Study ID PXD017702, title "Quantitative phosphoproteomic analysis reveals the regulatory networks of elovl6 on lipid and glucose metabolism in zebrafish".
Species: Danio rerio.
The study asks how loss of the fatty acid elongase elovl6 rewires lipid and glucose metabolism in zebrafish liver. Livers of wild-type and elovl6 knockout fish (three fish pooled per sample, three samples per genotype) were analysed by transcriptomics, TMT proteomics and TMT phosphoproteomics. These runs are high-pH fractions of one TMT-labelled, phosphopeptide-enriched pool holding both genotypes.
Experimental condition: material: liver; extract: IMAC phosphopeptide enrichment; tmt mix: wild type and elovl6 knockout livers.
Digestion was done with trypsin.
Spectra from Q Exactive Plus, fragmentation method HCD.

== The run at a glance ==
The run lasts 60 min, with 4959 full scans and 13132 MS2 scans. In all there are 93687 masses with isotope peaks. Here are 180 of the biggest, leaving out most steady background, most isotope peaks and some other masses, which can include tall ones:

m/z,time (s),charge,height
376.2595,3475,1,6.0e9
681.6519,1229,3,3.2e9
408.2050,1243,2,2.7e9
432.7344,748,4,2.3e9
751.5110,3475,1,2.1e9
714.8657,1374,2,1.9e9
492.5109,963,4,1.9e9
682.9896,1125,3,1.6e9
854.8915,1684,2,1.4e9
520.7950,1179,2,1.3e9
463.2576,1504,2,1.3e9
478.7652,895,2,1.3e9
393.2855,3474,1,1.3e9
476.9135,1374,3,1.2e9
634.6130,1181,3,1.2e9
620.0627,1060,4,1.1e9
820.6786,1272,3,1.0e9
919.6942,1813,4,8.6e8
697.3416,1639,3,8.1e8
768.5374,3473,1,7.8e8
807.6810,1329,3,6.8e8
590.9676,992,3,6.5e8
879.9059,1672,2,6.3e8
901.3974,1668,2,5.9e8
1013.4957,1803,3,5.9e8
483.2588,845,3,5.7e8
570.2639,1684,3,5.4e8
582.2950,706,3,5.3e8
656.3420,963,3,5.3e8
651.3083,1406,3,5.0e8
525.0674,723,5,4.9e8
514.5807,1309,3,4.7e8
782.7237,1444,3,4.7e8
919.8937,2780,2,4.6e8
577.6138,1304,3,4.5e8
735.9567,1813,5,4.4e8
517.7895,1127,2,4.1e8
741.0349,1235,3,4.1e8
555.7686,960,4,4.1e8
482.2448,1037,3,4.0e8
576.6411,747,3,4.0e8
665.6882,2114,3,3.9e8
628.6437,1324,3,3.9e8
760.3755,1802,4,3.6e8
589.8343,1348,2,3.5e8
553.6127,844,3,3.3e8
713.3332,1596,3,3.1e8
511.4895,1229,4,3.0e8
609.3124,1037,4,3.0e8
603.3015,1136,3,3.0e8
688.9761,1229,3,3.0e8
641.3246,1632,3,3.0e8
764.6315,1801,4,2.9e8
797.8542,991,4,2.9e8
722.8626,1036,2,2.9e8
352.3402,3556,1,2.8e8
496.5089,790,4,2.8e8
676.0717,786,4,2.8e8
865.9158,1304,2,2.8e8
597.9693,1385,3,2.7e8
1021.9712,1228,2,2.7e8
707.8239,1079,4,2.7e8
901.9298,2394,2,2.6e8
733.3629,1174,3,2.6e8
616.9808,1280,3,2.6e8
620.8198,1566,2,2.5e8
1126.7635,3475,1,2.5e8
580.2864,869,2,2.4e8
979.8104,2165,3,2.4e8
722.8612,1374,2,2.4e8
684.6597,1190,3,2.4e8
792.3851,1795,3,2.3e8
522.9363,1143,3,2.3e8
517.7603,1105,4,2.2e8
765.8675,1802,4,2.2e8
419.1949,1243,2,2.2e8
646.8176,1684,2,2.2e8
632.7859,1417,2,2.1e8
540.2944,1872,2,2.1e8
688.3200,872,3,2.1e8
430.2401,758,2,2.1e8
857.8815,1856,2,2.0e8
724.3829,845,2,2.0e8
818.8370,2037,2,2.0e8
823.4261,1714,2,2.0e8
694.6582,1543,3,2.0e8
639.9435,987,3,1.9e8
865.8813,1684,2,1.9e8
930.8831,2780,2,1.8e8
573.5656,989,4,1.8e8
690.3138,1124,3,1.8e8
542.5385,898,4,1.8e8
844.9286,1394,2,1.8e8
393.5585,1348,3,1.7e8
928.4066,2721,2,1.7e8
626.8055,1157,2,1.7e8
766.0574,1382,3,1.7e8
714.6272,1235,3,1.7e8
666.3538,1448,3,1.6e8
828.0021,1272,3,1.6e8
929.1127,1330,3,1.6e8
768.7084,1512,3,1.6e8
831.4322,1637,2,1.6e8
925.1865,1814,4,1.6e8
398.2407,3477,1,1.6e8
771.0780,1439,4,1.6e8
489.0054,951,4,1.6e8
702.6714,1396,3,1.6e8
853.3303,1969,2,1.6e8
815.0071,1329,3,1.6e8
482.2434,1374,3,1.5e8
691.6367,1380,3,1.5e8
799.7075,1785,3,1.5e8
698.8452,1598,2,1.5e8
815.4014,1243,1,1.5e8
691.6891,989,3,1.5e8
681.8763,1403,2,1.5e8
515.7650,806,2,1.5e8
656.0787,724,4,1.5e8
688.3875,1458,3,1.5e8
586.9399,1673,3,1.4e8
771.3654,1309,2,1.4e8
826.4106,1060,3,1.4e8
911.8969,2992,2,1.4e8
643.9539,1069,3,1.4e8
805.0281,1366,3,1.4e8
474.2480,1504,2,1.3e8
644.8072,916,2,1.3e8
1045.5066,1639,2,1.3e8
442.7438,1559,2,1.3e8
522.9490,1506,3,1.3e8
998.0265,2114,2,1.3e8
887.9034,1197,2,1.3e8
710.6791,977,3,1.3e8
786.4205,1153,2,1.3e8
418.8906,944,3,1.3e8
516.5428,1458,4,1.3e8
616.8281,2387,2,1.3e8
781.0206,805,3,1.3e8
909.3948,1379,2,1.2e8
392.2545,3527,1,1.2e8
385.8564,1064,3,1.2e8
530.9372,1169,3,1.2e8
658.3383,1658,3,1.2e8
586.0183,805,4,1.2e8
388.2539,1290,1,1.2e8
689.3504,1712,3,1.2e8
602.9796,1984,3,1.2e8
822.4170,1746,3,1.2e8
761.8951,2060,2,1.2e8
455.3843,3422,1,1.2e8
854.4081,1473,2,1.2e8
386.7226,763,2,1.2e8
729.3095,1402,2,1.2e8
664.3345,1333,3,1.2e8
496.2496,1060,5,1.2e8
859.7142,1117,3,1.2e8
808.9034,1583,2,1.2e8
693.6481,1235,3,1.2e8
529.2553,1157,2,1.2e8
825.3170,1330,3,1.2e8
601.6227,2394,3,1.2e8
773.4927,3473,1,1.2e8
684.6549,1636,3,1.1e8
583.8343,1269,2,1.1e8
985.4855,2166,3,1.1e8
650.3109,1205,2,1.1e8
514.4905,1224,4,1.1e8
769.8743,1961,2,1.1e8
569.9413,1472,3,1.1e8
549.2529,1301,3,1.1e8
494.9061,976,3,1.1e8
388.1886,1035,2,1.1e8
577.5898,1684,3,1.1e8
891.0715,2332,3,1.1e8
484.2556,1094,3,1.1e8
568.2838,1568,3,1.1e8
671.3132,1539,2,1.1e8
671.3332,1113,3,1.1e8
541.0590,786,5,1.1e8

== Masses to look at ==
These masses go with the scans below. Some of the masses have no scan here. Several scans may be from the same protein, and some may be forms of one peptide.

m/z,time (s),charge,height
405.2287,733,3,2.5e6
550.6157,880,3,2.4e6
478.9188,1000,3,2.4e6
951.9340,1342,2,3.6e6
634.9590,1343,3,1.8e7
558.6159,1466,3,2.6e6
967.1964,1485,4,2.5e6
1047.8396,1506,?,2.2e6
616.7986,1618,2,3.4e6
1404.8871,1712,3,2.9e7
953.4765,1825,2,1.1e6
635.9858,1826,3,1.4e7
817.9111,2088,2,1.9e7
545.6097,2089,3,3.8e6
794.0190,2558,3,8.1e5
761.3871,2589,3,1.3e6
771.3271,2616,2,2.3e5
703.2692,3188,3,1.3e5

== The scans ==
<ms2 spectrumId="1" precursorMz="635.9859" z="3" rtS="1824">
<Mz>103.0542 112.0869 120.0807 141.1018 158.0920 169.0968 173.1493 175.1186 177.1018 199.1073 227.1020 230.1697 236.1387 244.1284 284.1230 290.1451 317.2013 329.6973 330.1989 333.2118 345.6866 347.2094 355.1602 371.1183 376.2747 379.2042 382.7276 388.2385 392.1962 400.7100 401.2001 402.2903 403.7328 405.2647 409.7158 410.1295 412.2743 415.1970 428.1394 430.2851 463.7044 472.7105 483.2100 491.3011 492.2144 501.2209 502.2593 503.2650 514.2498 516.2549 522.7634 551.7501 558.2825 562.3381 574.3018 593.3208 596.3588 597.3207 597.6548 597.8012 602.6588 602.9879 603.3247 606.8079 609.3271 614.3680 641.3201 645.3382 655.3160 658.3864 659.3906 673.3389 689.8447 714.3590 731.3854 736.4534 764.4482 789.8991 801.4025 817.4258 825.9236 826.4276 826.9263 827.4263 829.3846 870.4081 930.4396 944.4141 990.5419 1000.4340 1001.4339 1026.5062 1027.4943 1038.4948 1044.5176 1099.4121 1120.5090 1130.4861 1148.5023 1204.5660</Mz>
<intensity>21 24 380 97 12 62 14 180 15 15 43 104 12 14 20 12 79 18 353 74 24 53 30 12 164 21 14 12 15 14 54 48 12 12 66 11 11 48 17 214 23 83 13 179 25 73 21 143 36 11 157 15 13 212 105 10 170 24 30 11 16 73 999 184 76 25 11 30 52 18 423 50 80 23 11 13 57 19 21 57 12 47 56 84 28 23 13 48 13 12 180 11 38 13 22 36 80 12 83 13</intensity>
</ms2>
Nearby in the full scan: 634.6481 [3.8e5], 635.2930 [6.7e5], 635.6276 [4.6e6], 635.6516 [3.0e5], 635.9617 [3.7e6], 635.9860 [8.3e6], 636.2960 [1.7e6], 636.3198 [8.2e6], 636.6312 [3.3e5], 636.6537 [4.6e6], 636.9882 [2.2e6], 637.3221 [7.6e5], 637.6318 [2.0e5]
Assignment: [+229.1629]-SIPS[+79.9663]PAPEQPFRDR
Probability correct: 99%
Runners-up: none
From: Synergin gamma isoform X1 (synrg, A0AC58HC52)
Peak labels: y1 175.1186 | y2 290.1451 | y5 2+ 345.6866 | y6 2+ 409.7158 | y8 1044.5176 | y8 2+ 522.7634 | y9 2+ 558.2825 | y10 2+ 606.8079 | b1 317.2013 | b2 430.2851 | y1-NH3 158.0920 | y5-NH3 673.3389 | y6-NH3 801.4025 | y6-H2O 2+ 400.7100 | y6-NH3 2+ 401.2001 | y7-NH3 930.4396 | y8-H2O 1026.5062 | y8-NH3 1027.4943 | y8-NH3 2+ 514.2498 | y10-H2O 2+ 597.8012 | y11-H3PO4 2+ 641.3201 | y12-H3PO4 2+ 689.8447 | b2-H2O 412.2743 | b4-H3PO4 596.3588 | b6-H3PO4 764.4482 | b8-H3PO4 990.5419 | b13-H3PO4 2+ 817.4258 | a2 402.2903 | parent-H3PO4 3+ 603.3247 | int(PA-CO) 141.1018 | int(PA) 169.0968 | int(PE-CO) 199.1073 | int(PE) 227.1020 | int(PEQ) 355.1602 | int(PFRD) 516.2549 | Imm-R-NH3 112.0869 | Imm-F 120.0807 | whole tag 230.1697

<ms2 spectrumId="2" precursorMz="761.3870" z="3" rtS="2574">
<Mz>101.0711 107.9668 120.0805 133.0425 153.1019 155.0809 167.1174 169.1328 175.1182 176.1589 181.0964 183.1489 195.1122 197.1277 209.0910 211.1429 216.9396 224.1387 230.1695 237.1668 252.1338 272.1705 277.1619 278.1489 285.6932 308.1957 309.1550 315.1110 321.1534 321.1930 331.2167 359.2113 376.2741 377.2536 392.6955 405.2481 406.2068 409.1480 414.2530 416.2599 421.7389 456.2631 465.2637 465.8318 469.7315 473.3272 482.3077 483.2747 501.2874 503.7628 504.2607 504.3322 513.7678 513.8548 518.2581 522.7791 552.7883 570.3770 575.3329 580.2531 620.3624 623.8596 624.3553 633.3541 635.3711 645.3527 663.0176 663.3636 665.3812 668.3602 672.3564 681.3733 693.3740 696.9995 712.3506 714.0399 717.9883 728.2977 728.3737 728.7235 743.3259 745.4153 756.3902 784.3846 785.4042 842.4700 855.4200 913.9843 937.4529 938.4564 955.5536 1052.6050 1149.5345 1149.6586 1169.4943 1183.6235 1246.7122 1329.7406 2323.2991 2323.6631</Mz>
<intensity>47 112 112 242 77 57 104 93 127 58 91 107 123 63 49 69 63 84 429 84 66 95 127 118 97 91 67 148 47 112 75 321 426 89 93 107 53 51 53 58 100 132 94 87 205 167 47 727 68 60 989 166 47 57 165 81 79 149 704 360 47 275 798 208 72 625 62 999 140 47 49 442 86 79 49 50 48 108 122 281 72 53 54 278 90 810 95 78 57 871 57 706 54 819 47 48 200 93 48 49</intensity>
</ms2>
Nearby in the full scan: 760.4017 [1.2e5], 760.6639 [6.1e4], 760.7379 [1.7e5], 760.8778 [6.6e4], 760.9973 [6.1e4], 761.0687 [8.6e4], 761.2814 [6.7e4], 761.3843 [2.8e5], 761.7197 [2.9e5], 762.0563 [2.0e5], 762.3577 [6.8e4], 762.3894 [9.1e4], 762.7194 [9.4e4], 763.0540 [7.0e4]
Assignment: [+229.1629]-EPPAC[+57.0215]AT[+79.9663]PPPLPVTELQR
Probability correct: 99%
Runners-up: none
From: FMR1-interacting protein NUFIP2 (nufip2, E7FCK6)
Peak labels: y1 175.1182 | y3 416.2599 | y6 745.4153 | y7 842.4700 | y7 2+ 421.7389 | y8 955.5536 | y9 1052.6050 | y10 1149.6586 | y10 2+ 575.3329 | y11 1246.7122 | y11 2+ 623.8596 | b1 359.2113 | b2 456.2631 | b4 624.3553 | b5 784.3846 | b6 855.4200 | y12-H3PO4 1329.7406 | y12-H3PO4 2+ 665.3812 | b7-H3PO4 938.4564 | a1 331.2167 | a5 756.3902 | parent-H3PO4 3+ 728.7235 | int(PPL) 308.1957 | int(PPPL) 405.2481 | int(PVTELQ) 668.3602 | Imm-Q 101.0711 | Imm-C(cam) 133.0425 | whole tag 230.1695

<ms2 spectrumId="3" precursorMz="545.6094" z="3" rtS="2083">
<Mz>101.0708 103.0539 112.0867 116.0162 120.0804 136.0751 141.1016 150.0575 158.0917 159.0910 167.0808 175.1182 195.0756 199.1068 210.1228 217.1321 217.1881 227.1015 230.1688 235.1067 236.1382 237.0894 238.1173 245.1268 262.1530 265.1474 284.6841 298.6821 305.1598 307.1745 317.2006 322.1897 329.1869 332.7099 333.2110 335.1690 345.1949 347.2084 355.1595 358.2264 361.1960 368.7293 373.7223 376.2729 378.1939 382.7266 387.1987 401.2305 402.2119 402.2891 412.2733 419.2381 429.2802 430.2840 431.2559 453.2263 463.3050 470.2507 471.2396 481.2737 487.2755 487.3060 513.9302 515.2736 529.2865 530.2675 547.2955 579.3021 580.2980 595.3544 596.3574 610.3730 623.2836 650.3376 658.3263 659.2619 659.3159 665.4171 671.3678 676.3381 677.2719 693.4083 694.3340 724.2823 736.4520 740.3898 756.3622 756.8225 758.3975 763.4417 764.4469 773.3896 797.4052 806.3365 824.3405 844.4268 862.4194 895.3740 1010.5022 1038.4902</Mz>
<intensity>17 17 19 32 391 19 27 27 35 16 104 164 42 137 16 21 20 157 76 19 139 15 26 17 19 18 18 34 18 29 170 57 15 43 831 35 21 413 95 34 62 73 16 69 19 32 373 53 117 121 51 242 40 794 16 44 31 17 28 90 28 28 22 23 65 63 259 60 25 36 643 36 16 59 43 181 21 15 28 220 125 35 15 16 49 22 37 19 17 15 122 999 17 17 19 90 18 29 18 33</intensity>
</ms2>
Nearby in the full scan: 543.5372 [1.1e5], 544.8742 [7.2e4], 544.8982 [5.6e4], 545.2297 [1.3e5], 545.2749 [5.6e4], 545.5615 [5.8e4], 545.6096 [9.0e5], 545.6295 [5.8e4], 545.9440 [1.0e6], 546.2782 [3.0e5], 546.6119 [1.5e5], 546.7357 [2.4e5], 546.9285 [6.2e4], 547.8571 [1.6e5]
Relative to scan 1, the neutral mass is about 271.13 Da lighter. Recurring here: scan 1's b1, b2 and y1. Moved by the same mass, divided by the ion's charge: scan 1's y5 2+ to 210.1228 (y3 2+ here), y8 to 773.3896 (y6 here), y8 2+ to 387.1987 (y6 2+ here), y10 2+ to 471.2396 (y8 2+ here).
Assignment: [+229.1629]-SIPS[+79.9663]PAPEQPFR
Probability correct: 99%
Runners-up: none
From: Synergin gamma isoform X1 (synrg, A0AC58HC52)
Peak labels: y1 175.1182 | y2 322.1897 | y3 419.2381 | y3 2+ 210.1228 | y4 547.2955 | y5 676.3381 | y6 773.3896 | y6 2+ 387.1987 | y7 844.4268 | y8 2+ 471.2396 | b1 317.2006 | b2 430.2840 | b4 694.3340 | b6 862.4194 | y1-NH3 158.0917 | y2-NH3 305.1598 | y3-H2O 401.2305 | y3-NH3 402.2119 | y4-H2O 529.2865 | y4-NH3 530.2675 | y5-H2O 658.3263 | y5-NH3 659.3159 | y6-NH3 756.3622 | y6-H2O 2+ 378.1939 | y9-H3PO4 1010.5022 | b2-H2O 412.2733 | b4-H3PO4 596.3574 | b5-H3PO4 693.4083 | b6-H3PO4 764.4469 | a2 402.2891 | int(PE-CO) 199.1068 | int(PF-CO) 217.1321 | int(PE) 227.1015 | int(PF) 245.1268 | int(PEQ) 355.1595 | Imm-Q 101.0708 | Imm-R-NH3 112.0867 | Imm-F 120.0804 | whole tag 230.1688

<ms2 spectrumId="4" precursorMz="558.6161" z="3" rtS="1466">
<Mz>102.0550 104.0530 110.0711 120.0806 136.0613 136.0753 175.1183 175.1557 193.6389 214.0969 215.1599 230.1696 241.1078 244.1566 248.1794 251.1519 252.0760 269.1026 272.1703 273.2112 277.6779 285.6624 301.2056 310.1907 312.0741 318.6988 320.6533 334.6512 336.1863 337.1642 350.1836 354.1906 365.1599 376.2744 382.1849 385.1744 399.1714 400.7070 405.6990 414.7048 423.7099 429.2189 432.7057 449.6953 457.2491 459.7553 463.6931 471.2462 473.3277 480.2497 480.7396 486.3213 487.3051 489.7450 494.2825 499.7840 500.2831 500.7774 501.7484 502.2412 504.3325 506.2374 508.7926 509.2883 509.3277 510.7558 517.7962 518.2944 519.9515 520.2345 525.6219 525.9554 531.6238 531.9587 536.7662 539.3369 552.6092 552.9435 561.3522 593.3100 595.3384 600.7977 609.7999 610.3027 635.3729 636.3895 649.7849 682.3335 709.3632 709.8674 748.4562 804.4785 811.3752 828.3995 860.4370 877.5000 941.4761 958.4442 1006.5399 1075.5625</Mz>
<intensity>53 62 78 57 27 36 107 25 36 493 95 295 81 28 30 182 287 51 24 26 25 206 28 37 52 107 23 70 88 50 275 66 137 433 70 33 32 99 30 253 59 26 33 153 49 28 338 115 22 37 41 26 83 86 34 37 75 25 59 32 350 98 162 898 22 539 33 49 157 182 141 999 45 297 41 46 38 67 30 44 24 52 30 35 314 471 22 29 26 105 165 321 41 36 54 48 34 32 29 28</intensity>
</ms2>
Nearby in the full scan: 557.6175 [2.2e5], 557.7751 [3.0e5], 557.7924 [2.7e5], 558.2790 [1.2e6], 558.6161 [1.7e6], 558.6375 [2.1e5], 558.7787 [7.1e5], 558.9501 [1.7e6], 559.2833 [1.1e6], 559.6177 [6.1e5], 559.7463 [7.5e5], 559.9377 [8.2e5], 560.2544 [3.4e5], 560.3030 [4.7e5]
Assignment: [+229.1629]-RDS[+79.9663]EELMQK[+229.1629]
Probability correct: 99%
Runners-up: none
From: Uncharacterized protein si:ch211-250g4.3 (si:ch211-250g4.3, A0A8N7T6X5)
Peak labels: y1 376.2744 | y2 504.3325 | y3 635.3729 | y4 748.4562 | y5 877.5000 | y6 1006.5399 | y6 3+ 336.1863 | b1 2+ 193.6389 | b2 2+ 251.1519 | b3 2+ 334.6512 | b4 2+ 399.1714 | b5 2+ 463.6931 | b6 2+ 520.2345 | b8 2+ 649.7849 | y2-H2O 486.3213 | y2-NH3 487.3051 | y2-NH3 2+ 244.1566 | y7-H3PO4 1075.5625 | b3-H3PO4 2+ 285.6624 | b4-H3PO4 2+ 350.1836 | b5-H3PO4 828.3995 | b5-H3PO4 2+ 414.7048 | b6-H3PO4 2+ 471.2462 | b7-H3PO4 2+ 536.7662 | b8-H3PO4 2+ 600.7977 | parent-H3PO4 3+ 525.9554 | parent-H2O 3+ 552.6092 | parent-NH3 3+ 552.9435 | Imm-E 102.0550 | Imm-M 104.0530 | whole tag 230.1696

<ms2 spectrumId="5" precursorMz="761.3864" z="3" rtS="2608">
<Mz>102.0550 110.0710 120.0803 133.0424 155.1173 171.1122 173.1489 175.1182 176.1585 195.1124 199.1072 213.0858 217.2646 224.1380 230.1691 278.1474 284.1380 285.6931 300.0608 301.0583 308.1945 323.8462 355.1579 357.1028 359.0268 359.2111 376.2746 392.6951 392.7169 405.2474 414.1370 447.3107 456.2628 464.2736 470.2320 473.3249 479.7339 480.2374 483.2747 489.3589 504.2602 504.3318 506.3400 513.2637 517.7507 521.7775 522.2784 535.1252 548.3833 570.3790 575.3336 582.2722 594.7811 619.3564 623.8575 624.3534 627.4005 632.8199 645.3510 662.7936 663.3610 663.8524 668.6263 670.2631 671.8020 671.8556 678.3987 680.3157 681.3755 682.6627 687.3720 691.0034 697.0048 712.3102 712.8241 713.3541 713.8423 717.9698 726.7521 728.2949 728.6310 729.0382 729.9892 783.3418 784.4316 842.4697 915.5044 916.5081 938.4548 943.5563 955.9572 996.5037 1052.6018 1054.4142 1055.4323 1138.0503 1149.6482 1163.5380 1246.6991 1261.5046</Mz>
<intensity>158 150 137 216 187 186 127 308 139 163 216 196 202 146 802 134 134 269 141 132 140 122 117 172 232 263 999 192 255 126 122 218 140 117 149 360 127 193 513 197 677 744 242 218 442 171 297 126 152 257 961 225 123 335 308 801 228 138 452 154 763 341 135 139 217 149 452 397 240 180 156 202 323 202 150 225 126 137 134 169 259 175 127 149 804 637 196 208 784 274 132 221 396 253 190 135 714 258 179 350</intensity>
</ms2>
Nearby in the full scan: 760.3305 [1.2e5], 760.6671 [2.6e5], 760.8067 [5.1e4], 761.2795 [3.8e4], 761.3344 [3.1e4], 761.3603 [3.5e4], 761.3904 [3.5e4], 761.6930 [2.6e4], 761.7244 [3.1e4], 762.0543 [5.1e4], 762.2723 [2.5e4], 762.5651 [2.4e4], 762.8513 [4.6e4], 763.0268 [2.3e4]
The same precursor as scan 2. Recurring here: scan 2's b4, y1, y7, y9, y10, y10 2+, y11 and y11 2+.
Assignment: [+229.1629]-EPPAC[+57.0215]AT[+79.9663]PPPLPVTELQR
Probability correct: 90%
Runners-up: none
From: FMR1-interacting protein NUFIP2 (nufip2, E7FCK6)
Peak labels: y1 175.1182 | y7 842.4697 | y9 1052.6018 | y10 1149.6482 | y10 2+ 575.3336 | y11 1246.6991 | y11 2+ 623.8575 | b1 359.2111 | b2 456.2628 | b4 624.3534 | b7-H3PO4 938.4548 | int(PPL) 308.1945 | int(PPPL) 405.2474 | Imm-E 102.0550 | Imm-C(cam) 133.0424 | whole tag 230.1691

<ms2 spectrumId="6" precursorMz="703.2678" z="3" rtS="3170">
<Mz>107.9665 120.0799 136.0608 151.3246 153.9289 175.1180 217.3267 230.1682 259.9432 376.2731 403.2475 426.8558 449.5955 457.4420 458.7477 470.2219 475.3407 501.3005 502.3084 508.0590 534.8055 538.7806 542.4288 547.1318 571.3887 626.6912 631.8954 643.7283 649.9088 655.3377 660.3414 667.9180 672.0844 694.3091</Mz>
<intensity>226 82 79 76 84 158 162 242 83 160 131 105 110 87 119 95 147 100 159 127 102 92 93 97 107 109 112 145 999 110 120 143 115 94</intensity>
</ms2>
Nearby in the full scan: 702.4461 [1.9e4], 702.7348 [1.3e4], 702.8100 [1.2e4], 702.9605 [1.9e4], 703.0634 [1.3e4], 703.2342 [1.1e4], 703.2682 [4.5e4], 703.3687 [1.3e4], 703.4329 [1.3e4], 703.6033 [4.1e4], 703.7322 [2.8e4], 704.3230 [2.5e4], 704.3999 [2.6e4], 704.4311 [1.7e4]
Assignment: not identified

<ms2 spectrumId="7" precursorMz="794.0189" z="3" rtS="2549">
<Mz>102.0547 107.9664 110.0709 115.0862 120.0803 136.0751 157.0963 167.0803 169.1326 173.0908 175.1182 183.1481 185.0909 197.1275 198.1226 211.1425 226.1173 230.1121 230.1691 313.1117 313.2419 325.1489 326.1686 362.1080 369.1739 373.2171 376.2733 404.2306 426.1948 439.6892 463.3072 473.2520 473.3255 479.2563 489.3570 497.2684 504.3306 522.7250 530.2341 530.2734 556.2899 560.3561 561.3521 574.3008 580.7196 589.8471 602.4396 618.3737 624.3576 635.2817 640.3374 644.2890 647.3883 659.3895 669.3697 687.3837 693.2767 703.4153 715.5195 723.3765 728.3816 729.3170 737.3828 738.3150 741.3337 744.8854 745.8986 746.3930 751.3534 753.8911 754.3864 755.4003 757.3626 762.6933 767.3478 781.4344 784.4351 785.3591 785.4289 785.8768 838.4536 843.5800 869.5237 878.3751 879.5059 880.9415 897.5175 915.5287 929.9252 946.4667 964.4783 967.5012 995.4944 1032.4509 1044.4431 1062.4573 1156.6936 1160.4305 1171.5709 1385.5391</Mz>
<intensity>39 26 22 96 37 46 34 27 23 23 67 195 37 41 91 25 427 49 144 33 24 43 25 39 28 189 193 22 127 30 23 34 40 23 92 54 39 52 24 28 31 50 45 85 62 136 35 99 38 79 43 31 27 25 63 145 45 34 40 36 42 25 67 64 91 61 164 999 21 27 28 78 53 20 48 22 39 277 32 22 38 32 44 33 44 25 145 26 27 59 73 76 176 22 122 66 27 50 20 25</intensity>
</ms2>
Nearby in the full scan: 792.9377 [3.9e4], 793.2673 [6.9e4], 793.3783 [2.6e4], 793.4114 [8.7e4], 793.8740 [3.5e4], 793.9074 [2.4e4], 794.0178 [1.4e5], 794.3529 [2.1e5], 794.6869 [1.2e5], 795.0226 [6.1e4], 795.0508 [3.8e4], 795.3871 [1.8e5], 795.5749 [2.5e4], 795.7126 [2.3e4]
Assignment: [+229.1629]-SSS[+79.9663]TLPIPQPSS[+79.9663]APST[+79.9663]PTR
Probability correct: 60%
Runners-up: [+229.1629]-SSS[+79.9663]TLPIPQPSS[+79.9663]APS[+79.9663]TPTR 15%; [+229.1629]-SSST[+79.9663]LPIPQPSS[+79.9663]APST[+79.9663]PTR 10%
These differ only in where the modification sits.
From: Retinoblastoma-like protein 2 (rbl2, E7FDM3)
Peak labels, assuming the first: y1 175.1182 | y3 373.2171 | y6 738.3150 | y10 1160.4305 | y10 2+ 580.7196 | y12 1385.5391 | y12 2+ 693.2767 | b2 404.2306 | b5 785.3591 | b7 995.4944 | y6-H3PO4 640.3374 | y8-H3PO4 878.3751 | y8-H3PO4 2+ 439.6892 | y10-H3PO4 1062.4573 | y12-H3PO4 2+ 644.2890 | b3-H3PO4 473.2520 | b4-H3PO4 574.3008 | b5-H3PO4 687.3837 | b5-H2O 767.3478 | b6-H3PO4 784.4351 | b7-H3PO4 897.5175 | a5 757.3626 | a7 967.5012 | whole tag 230.1691

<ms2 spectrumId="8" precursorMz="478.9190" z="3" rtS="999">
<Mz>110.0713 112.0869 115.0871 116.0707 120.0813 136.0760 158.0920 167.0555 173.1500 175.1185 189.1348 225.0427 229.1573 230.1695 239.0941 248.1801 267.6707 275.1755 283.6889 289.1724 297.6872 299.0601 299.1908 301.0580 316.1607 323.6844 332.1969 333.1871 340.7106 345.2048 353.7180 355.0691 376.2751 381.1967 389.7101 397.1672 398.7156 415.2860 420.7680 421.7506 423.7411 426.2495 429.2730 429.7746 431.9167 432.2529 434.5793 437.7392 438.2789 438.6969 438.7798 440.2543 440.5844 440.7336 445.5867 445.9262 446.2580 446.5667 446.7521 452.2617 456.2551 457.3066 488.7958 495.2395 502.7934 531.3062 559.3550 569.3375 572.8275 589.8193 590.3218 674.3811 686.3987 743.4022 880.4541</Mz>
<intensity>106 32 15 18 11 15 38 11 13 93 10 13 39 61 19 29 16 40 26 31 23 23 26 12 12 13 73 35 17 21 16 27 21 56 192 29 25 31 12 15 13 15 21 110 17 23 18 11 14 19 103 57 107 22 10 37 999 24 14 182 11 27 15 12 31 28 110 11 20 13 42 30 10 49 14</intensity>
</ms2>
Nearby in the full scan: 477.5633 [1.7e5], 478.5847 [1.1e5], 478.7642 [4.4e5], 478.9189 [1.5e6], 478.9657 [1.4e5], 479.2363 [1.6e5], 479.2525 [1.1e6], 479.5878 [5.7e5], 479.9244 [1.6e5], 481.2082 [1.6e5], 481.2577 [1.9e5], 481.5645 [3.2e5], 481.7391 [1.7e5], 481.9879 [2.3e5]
Assignment: [+229.1629]-ARHS[+79.9663]DLLGTR
Probability correct: 99%
Runners-up: none
From: Ajuba LIM protein (ajuba, E7FFI0)
Peak labels: y1 175.1185 | y3 333.1871 | y5 559.3550 | y6 674.3811 | b2 457.3066 | b2 2+ 229.1573 | b3 2+ 297.6872 | b5 2+ 438.6969 | b6 2+ 495.2395 | y1-NH3 158.0920 | y3-NH3 316.1607 | y7-H3PO4 743.4022 | y8-H3PO4 880.4541 | y8-H3PO4 2+ 440.7336 | b3-NH3 2+ 289.1724 | b4-H3PO4 2+ 332.1969 | b5-H3PO4 2+ 389.7101 | b7-H3PO4 2+ 502.7934 | b8-H3PO4 2+ 531.3062 | parent-H3PO4 3+ 446.2580 | Imm-H 110.0713 | Imm-R-NH3 112.0869 | whole tag 230.1695

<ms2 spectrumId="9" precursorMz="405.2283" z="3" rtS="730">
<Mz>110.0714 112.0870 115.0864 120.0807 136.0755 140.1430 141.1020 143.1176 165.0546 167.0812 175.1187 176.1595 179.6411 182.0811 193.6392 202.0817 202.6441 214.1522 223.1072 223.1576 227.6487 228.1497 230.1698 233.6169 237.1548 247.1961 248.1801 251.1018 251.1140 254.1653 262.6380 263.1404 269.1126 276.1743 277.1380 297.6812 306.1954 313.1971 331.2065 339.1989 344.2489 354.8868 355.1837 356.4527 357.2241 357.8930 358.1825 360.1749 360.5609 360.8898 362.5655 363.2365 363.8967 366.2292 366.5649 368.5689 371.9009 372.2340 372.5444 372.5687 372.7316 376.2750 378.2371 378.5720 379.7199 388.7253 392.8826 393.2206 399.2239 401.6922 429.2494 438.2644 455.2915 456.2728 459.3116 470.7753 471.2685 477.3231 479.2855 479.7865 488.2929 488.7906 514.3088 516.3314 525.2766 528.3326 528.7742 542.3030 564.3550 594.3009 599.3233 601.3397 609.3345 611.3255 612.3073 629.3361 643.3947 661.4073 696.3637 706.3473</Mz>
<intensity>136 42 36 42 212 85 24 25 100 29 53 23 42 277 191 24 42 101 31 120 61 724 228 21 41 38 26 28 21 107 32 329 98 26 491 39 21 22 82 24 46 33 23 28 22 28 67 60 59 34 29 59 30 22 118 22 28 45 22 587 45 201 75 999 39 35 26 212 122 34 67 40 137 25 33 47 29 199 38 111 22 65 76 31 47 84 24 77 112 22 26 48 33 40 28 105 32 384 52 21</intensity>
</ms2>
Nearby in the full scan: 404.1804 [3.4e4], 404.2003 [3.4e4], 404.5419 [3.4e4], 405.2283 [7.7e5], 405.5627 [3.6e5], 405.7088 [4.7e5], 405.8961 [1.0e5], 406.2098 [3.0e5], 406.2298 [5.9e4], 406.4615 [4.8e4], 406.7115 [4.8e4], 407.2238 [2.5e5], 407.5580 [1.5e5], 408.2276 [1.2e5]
Assignment: none found

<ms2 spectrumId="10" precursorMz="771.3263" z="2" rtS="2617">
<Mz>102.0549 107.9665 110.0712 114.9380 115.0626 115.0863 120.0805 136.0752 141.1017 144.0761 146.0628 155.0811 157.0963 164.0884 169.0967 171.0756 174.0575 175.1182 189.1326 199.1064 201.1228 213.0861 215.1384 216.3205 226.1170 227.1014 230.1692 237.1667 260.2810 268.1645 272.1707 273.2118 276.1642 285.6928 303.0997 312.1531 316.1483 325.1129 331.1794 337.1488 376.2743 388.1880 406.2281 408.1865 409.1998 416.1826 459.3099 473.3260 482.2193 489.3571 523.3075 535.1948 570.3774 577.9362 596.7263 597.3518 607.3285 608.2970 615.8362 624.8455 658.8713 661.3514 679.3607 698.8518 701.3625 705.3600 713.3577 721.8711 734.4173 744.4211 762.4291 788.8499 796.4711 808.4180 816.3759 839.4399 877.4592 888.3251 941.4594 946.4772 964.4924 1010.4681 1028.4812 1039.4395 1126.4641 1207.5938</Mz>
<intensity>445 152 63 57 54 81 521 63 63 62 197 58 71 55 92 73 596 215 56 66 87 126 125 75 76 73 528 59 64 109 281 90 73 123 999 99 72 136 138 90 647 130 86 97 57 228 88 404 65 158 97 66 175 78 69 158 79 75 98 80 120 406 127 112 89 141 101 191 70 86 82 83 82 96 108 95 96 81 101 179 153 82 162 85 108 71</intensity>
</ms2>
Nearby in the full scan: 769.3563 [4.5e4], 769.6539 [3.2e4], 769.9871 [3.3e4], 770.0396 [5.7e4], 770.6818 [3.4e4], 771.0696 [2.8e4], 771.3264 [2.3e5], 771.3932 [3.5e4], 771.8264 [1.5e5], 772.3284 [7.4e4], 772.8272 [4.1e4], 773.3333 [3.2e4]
Assignment: [+42.0106]-MEISDFSS[+79.9663]M[+15.9949]K[+229.1629]
Probability correct: 55%
Runners-up: [+42.0106]-MEISDFS[+79.9663]SM[+15.9949]K[+229.1629] 45%
These differ only in where the modification sits.
From: Cytosolic sulfotransferase 3 (sult1st3, Q7T2V2)
Peak labels, assuming the first: y1 376.2743 | y2 523.3075 | y6 1039.4395 | y7 1126.4641 | b1 174.0575 | b2 303.0997 | b3 416.1826 | y2-CH4SO 459.3099 | y4-H3PO4 679.3607 | y6-H3PO4 941.4594 | y7-H3PO4 1028.4812 | a1 146.0628 | a3 388.1880 | int(ISD) 316.1483 | Imm-E 102.0549 | Imm-F 120.0805 | whole tag 230.1692

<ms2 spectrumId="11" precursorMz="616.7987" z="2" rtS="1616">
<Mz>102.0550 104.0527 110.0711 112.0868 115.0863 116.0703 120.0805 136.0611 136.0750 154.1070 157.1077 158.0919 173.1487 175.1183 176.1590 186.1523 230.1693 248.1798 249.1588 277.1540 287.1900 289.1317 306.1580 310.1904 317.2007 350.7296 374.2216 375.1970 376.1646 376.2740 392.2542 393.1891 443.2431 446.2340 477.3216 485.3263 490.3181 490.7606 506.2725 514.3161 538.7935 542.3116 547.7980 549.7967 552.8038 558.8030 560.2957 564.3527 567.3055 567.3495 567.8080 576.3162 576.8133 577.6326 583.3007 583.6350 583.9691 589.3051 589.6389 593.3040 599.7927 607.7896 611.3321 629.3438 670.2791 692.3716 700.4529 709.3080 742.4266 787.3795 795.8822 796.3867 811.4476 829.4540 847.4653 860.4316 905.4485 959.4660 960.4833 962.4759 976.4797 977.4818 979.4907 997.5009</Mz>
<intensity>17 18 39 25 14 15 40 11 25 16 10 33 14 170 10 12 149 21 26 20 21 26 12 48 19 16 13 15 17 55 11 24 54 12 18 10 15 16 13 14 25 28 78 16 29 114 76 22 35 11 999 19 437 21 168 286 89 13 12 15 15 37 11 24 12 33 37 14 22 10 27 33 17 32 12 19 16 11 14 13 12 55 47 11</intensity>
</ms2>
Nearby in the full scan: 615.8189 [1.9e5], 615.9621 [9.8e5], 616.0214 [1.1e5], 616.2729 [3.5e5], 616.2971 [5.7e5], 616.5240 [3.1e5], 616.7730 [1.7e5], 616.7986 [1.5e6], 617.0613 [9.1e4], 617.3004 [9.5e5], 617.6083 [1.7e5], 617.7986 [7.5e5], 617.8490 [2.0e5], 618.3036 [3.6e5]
Assignment: [+229.1629]-SGS[+79.9663]VSLSMR
Probability correct: 99%
Runners-up: none
From: BCL2-interacting protein 3-like a (bnip3la, Q5VK49)
Peak labels: y1 175.1183 | y2 306.1580 | y3 393.1891 | y4 506.2725 | y5 593.3040 | y6 692.3716 | b1 317.2007 | b2 374.2216 | y1-H2O 157.1077 | y1-NH3 158.0919 | y2-NH3 289.1317 | y3-NH3 376.1646 | b3-H3PO4 443.2431 | b4-H3PO4 542.3116 | b5-H3PO4 629.3438 | b5-H2O 709.3080 | b6-H3PO4 742.4266 | b7-H3PO4 829.4540 | parent-H3PO4 2+ 567.8080 | parent-H2O 2+ 607.7896 | Imm-M 104.0527 | Imm-R-NH3 112.0868 | whole tag 230.1693

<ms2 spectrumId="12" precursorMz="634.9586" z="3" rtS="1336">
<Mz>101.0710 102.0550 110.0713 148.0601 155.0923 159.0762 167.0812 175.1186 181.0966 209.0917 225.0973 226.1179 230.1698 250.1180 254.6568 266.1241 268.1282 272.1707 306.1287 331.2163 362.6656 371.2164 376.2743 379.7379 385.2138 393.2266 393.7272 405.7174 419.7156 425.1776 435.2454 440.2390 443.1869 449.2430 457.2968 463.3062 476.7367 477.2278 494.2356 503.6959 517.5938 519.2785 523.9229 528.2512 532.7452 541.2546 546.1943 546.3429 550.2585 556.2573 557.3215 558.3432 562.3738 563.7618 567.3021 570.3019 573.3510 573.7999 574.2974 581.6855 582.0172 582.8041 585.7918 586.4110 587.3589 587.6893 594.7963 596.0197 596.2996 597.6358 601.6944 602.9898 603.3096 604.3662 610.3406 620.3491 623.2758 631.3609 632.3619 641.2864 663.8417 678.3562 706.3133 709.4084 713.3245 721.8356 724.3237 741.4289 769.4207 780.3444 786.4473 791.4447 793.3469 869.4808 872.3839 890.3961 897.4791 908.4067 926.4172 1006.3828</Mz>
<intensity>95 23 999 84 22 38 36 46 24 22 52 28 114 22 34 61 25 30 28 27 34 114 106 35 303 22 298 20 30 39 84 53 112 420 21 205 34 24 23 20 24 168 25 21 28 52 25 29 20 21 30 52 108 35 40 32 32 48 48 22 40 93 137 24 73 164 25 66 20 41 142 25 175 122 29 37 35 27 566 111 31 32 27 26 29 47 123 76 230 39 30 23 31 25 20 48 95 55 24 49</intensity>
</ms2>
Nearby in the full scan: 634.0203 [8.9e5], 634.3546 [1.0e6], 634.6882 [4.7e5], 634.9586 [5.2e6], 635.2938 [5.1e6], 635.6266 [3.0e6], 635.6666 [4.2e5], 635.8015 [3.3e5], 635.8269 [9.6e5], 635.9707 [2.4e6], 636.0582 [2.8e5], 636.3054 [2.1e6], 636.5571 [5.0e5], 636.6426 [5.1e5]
Assignment: [+229.1629]-TMGLHQPST[+79.9663]PTHSAE
Probability correct: 98%
Runners-up: none
From: Dual specificity mitogen-activated protein kinase kinase 2 (map2k2a, Q1LY62)
Peak labels: y1 148.0601 | y3 306.1287 | y4 443.1869 | y6 641.2864 | y9 1006.3828 | y9 2+ 503.6959 | b1 331.2163 | b3 519.2785 | b4 632.3619 | b5 769.4207 | b5 2+ 385.2138 | b6 897.4791 | b6 2+ 449.2430 | y4-H2O 425.1776 | y6-H2O 623.2758 | y7-H3PO4 724.3237 | y7-H3PO4 2+ 362.6656 | y9-H3PO4 908.4067 | b6-H2O 2+ 440.2390 | b9-H3PO4 2+ 582.8041 | b11-H2O 2+ 721.8356 | a4 604.3662 | a5 741.4289 | a6 869.4808 | int(SA) 159.0762 | int(HS) 225.0973 | int(QP) 226.1179 | int(HQ) 266.1241 | int(PTHSA) 494.2356 | Imm-Q 101.0710 | Imm-E 102.0550 | Imm-H 110.0713 | whole tag 230.1698

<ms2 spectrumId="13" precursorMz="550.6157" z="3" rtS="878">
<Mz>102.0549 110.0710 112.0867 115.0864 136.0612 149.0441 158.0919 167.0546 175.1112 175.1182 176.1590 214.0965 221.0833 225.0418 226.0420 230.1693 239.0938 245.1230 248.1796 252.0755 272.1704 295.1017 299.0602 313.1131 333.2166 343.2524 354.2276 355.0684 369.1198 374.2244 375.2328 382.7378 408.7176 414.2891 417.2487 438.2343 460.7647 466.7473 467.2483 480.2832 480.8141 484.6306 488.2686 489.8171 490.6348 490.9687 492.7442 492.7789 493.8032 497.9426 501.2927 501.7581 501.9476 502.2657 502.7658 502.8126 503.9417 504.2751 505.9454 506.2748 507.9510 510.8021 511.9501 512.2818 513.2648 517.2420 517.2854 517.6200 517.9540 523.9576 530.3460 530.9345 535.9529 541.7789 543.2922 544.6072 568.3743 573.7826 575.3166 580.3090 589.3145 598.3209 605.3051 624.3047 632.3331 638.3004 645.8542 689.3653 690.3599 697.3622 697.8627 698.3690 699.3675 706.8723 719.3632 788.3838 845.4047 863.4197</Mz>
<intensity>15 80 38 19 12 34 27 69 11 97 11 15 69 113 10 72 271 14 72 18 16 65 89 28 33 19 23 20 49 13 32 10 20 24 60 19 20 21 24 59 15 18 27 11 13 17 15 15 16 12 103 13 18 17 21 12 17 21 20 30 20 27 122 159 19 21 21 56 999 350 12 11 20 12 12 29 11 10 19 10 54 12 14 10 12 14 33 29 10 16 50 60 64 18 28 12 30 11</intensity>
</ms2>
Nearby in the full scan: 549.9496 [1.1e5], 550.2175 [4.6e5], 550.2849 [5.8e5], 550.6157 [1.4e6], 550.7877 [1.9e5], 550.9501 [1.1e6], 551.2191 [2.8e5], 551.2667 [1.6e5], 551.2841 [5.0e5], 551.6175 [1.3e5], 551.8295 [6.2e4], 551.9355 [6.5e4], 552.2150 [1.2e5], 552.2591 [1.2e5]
Assignment: [+229.1629]-LAHRGS[+79.9663]SQELSR
Probability correct: 98%
Runners-up: none
From: Hdc homolog, cell cycle regulator (heca, Q5RIN9)
Peak labels: y1 175.1182 | y3 375.2328 | y4 504.2751 | y5 632.3331 | y6 719.3632 | b1 343.2524 | b2 414.2891 | b4 2+ 354.2276 | b5 2+ 382.7378 | b8 2+ 573.7826 | b9 2+ 638.3004 | y1-NH3 158.0919 | y2-NH3 245.1230 | y7-H3PO4 788.3838 | y8-H3PO4 845.4047 | y11-H3PO4 2+ 605.3051 | b5-NH3 2+ 374.2244 | b6-H3PO4 2+ 417.2487 | b7-H3PO4 2+ 460.7647 | b9-H3PO4 2+ 589.3145 | b10-H3PO4 2+ 645.8542 | b11-H3PO4 2+ 689.3653 | parent-H3PO4 3+ 517.9540 | parent-H2O 3+ 544.6072 | Imm-E 102.0549 | Imm-H 110.0710 | Imm-R-NH3 112.0867 | whole tag 230.1693

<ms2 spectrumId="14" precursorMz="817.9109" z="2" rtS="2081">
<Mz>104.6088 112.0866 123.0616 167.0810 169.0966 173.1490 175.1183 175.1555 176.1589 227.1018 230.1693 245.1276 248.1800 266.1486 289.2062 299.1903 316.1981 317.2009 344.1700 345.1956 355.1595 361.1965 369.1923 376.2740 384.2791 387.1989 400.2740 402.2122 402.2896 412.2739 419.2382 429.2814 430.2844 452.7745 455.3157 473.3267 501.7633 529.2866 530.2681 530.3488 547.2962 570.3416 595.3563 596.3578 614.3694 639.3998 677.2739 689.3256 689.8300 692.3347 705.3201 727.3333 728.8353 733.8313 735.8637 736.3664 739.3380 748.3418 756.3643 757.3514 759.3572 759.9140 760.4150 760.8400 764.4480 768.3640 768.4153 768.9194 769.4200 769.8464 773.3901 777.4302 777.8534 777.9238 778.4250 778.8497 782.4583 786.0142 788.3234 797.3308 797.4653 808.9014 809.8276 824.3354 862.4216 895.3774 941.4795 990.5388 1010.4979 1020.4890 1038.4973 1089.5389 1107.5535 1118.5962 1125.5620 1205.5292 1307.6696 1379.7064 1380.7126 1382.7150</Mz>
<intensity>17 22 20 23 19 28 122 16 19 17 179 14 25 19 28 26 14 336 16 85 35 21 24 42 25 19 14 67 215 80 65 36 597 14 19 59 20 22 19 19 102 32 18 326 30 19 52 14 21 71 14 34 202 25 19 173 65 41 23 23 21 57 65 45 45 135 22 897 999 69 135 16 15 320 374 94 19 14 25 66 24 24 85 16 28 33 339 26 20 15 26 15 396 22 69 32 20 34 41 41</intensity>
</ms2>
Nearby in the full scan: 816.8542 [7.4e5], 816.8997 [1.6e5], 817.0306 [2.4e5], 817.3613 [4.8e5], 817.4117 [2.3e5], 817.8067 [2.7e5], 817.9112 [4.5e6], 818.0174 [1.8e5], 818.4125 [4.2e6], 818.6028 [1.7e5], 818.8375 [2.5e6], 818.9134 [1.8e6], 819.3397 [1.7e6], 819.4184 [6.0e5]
Same neutral mass as scan 3, at another charge and at about the same time. Recurring here: scan 3's b1, b2, b6, y1, y3, y4, y6 and y6 2+.
Assignment: [+229.1629]-SIPS[+79.9663]PAPEQPFR
Probability correct: 99%
Runners-up: none
From: Synergin gamma isoform X1 (synrg, A0AC58HC52)
Peak labels: y1 175.1183 | y3 419.2382 | y4 547.2962 | y6 773.3901 | y6 2+ 387.1989 | y8 941.4795 | y10 1205.5292 | b1 317.2009 | b2 430.2844 | b6 862.4216 | y3-NH3 402.2122 | y4-H2O 529.2866 | y4-NH3 530.2681 | y6-NH3 756.3643 | y9-H3PO4 1010.4979 | y10-H3PO4 1107.5535 | b2-H2O 412.2739 | b4-H3PO4 596.3578 | b6-H3PO4 764.4480 | b8-H3PO4 990.5388 | b9-H3PO4 1118.5962 | a1 289.2062 | a2 402.2896 | parent-H3PO4 2+ 768.9194 | parent-H2O 2+ 808.9014 | int(PA) 169.0966 | int(PE) 227.1018 | int(PF) 245.1276 | int(PAP) 266.1486 | int(PEQ) 355.1595 | Imm-R-NH3 112.0866 | whole tag 230.1693 | parent-H3PO4 2+ isotope 769.4200

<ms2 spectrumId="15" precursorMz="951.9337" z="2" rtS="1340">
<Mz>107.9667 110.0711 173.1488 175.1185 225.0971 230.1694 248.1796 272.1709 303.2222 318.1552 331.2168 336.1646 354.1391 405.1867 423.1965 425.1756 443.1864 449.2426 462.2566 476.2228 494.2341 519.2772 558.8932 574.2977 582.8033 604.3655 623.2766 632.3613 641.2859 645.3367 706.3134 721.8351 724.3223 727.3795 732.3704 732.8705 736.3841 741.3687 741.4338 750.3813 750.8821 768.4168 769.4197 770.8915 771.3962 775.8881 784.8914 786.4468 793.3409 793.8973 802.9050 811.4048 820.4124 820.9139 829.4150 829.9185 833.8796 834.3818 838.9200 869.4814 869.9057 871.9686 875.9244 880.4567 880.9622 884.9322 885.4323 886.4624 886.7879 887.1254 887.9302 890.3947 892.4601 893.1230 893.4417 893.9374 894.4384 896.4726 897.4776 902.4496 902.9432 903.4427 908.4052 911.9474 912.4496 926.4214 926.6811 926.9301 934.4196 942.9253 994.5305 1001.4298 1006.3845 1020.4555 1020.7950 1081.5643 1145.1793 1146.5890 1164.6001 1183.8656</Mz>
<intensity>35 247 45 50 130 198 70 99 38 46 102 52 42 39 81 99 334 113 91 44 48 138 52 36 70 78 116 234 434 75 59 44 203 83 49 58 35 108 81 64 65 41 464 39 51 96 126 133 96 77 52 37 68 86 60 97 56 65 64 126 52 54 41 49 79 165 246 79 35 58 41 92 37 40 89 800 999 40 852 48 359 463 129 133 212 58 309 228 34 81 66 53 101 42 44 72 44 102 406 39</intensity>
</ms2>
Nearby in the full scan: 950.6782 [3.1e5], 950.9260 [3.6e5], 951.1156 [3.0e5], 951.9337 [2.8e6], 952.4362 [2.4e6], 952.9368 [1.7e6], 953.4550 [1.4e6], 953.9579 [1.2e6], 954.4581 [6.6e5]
The same neutral mass as scan 12, at another charge and at about the same time. Shared peaks include that scan's b1, b3, b4, b5, b6, y4, y6 and y9.
Assignment: [+229.1629]-TMGLHQPST[+79.9663]PTHSAE
Probability correct: 99%
Runners-up: none
From: Dual specificity mitogen-activated protein kinase kinase 2 (map2k2a, Q1LY62)
Peak labels: y4 443.1864 | y6 641.2859 | y9 1006.3845 | b1 331.2168 | b2 462.2566 | b3 519.2772 | b4 632.3613 | b5 769.4197 | b6 897.4776 | b7 994.5305 | b8 1081.5643 | y4-H2O 425.1756 | y6-H2O 623.2766 | y7-H3PO4 724.3223 | y9-H3PO4 908.4052 | b6-NH3 880.4567 | b9-H3PO4 1164.6001 | b9-H3PO4 2+ 582.8033 | b11-H2O 2+ 721.8351 | b12-H3PO4 2+ 750.3813 | b13-H3PO4 2+ 793.8973 | b13-H2O 2+ 833.8796 | b14-H3PO4 2+ 829.4150 | a1 303.2222 | a4 604.3655 | a6 869.4814 | parent-H3PO4 2+ 902.9432 | parent-H2O 2+ 942.9253 | int(PTH-H2O) 318.1552 | int(PTH) 336.1646 | int(PTHS) 423.1965 | int(PTHSA) 494.2341 | Imm-H 110.0711 | whole tag 230.1694 | b12-H3PO4 2+ isotope 750.8821 | b14-H3PO4 2+ isotope 829.9185 | b13-H2O 2+ isotope 834.3818 | parent-H3PO4 2+ isotope 903.4427

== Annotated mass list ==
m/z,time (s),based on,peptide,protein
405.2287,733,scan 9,no label,-
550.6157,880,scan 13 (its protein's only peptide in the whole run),[+229.1629]-LAHRGS[+79.9663]SQELSR,heca (rests on one peptide)
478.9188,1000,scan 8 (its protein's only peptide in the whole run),[+229.1629]-ARHS[+79.9663]DLLGTR,ajuba (rests on one peptide)
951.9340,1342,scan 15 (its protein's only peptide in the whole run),[+229.1629]-TMGLHQPST[+79.9663]PTHSAE,map2k2a (rests on one peptide)
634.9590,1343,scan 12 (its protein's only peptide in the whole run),[+229.1629]-TMGLHQPST[+79.9663]PTHSAE,map2k2a (rests on one peptide)
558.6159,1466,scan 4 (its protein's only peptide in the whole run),[+229.1629]-RDS[+79.9663]EELMQK[+229.1629],si:ch211-250g4.3 (rests on one peptide)
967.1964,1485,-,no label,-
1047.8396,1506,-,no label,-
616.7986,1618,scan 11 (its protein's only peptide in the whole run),[+229.1629]-SGS[+79.9663]VSLSMR,bnip3la (rests on one peptide)
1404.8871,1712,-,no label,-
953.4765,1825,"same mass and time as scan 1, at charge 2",[+229.1629]-SIPS[+79.9663]PAPEQPFRDR,synrg
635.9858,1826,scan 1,[+229.1629]-SIPS[+79.9663]PAPEQPFRDR,synrg
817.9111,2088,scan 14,[+229.1629]-SIPS[+79.9663]PAPEQPFR,synrg
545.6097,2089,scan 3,[+229.1629]-SIPS[+79.9663]PAPEQPFR,synrg
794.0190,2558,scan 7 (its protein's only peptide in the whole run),[+229.1629]-SSS[+79.9663]TLPIPQPSS[+79.9663]APST[+79.9663]PTR (site uncertain),rbl2 (rests on one peptide)
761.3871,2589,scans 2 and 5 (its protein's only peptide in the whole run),[+229.1629]-EPPAC[+57.0215]AT[+79.9663]PPPLPVTELQR,nufip2 (rests on one peptide)
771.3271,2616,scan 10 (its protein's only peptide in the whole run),[+42.0106]-MEISDFSS[+79.9663]M[+15.9949]K[+229.1629] (site uncertain),sult1st3 (rests on one peptide)
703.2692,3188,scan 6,no label,-

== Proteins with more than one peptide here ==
- Scans 1, 3 and 14: 2 peptides of Synergin gamma isoform X1 (synrg, A0AC58HC52). These scans cover residues 1167-1180 of its 1429 residues.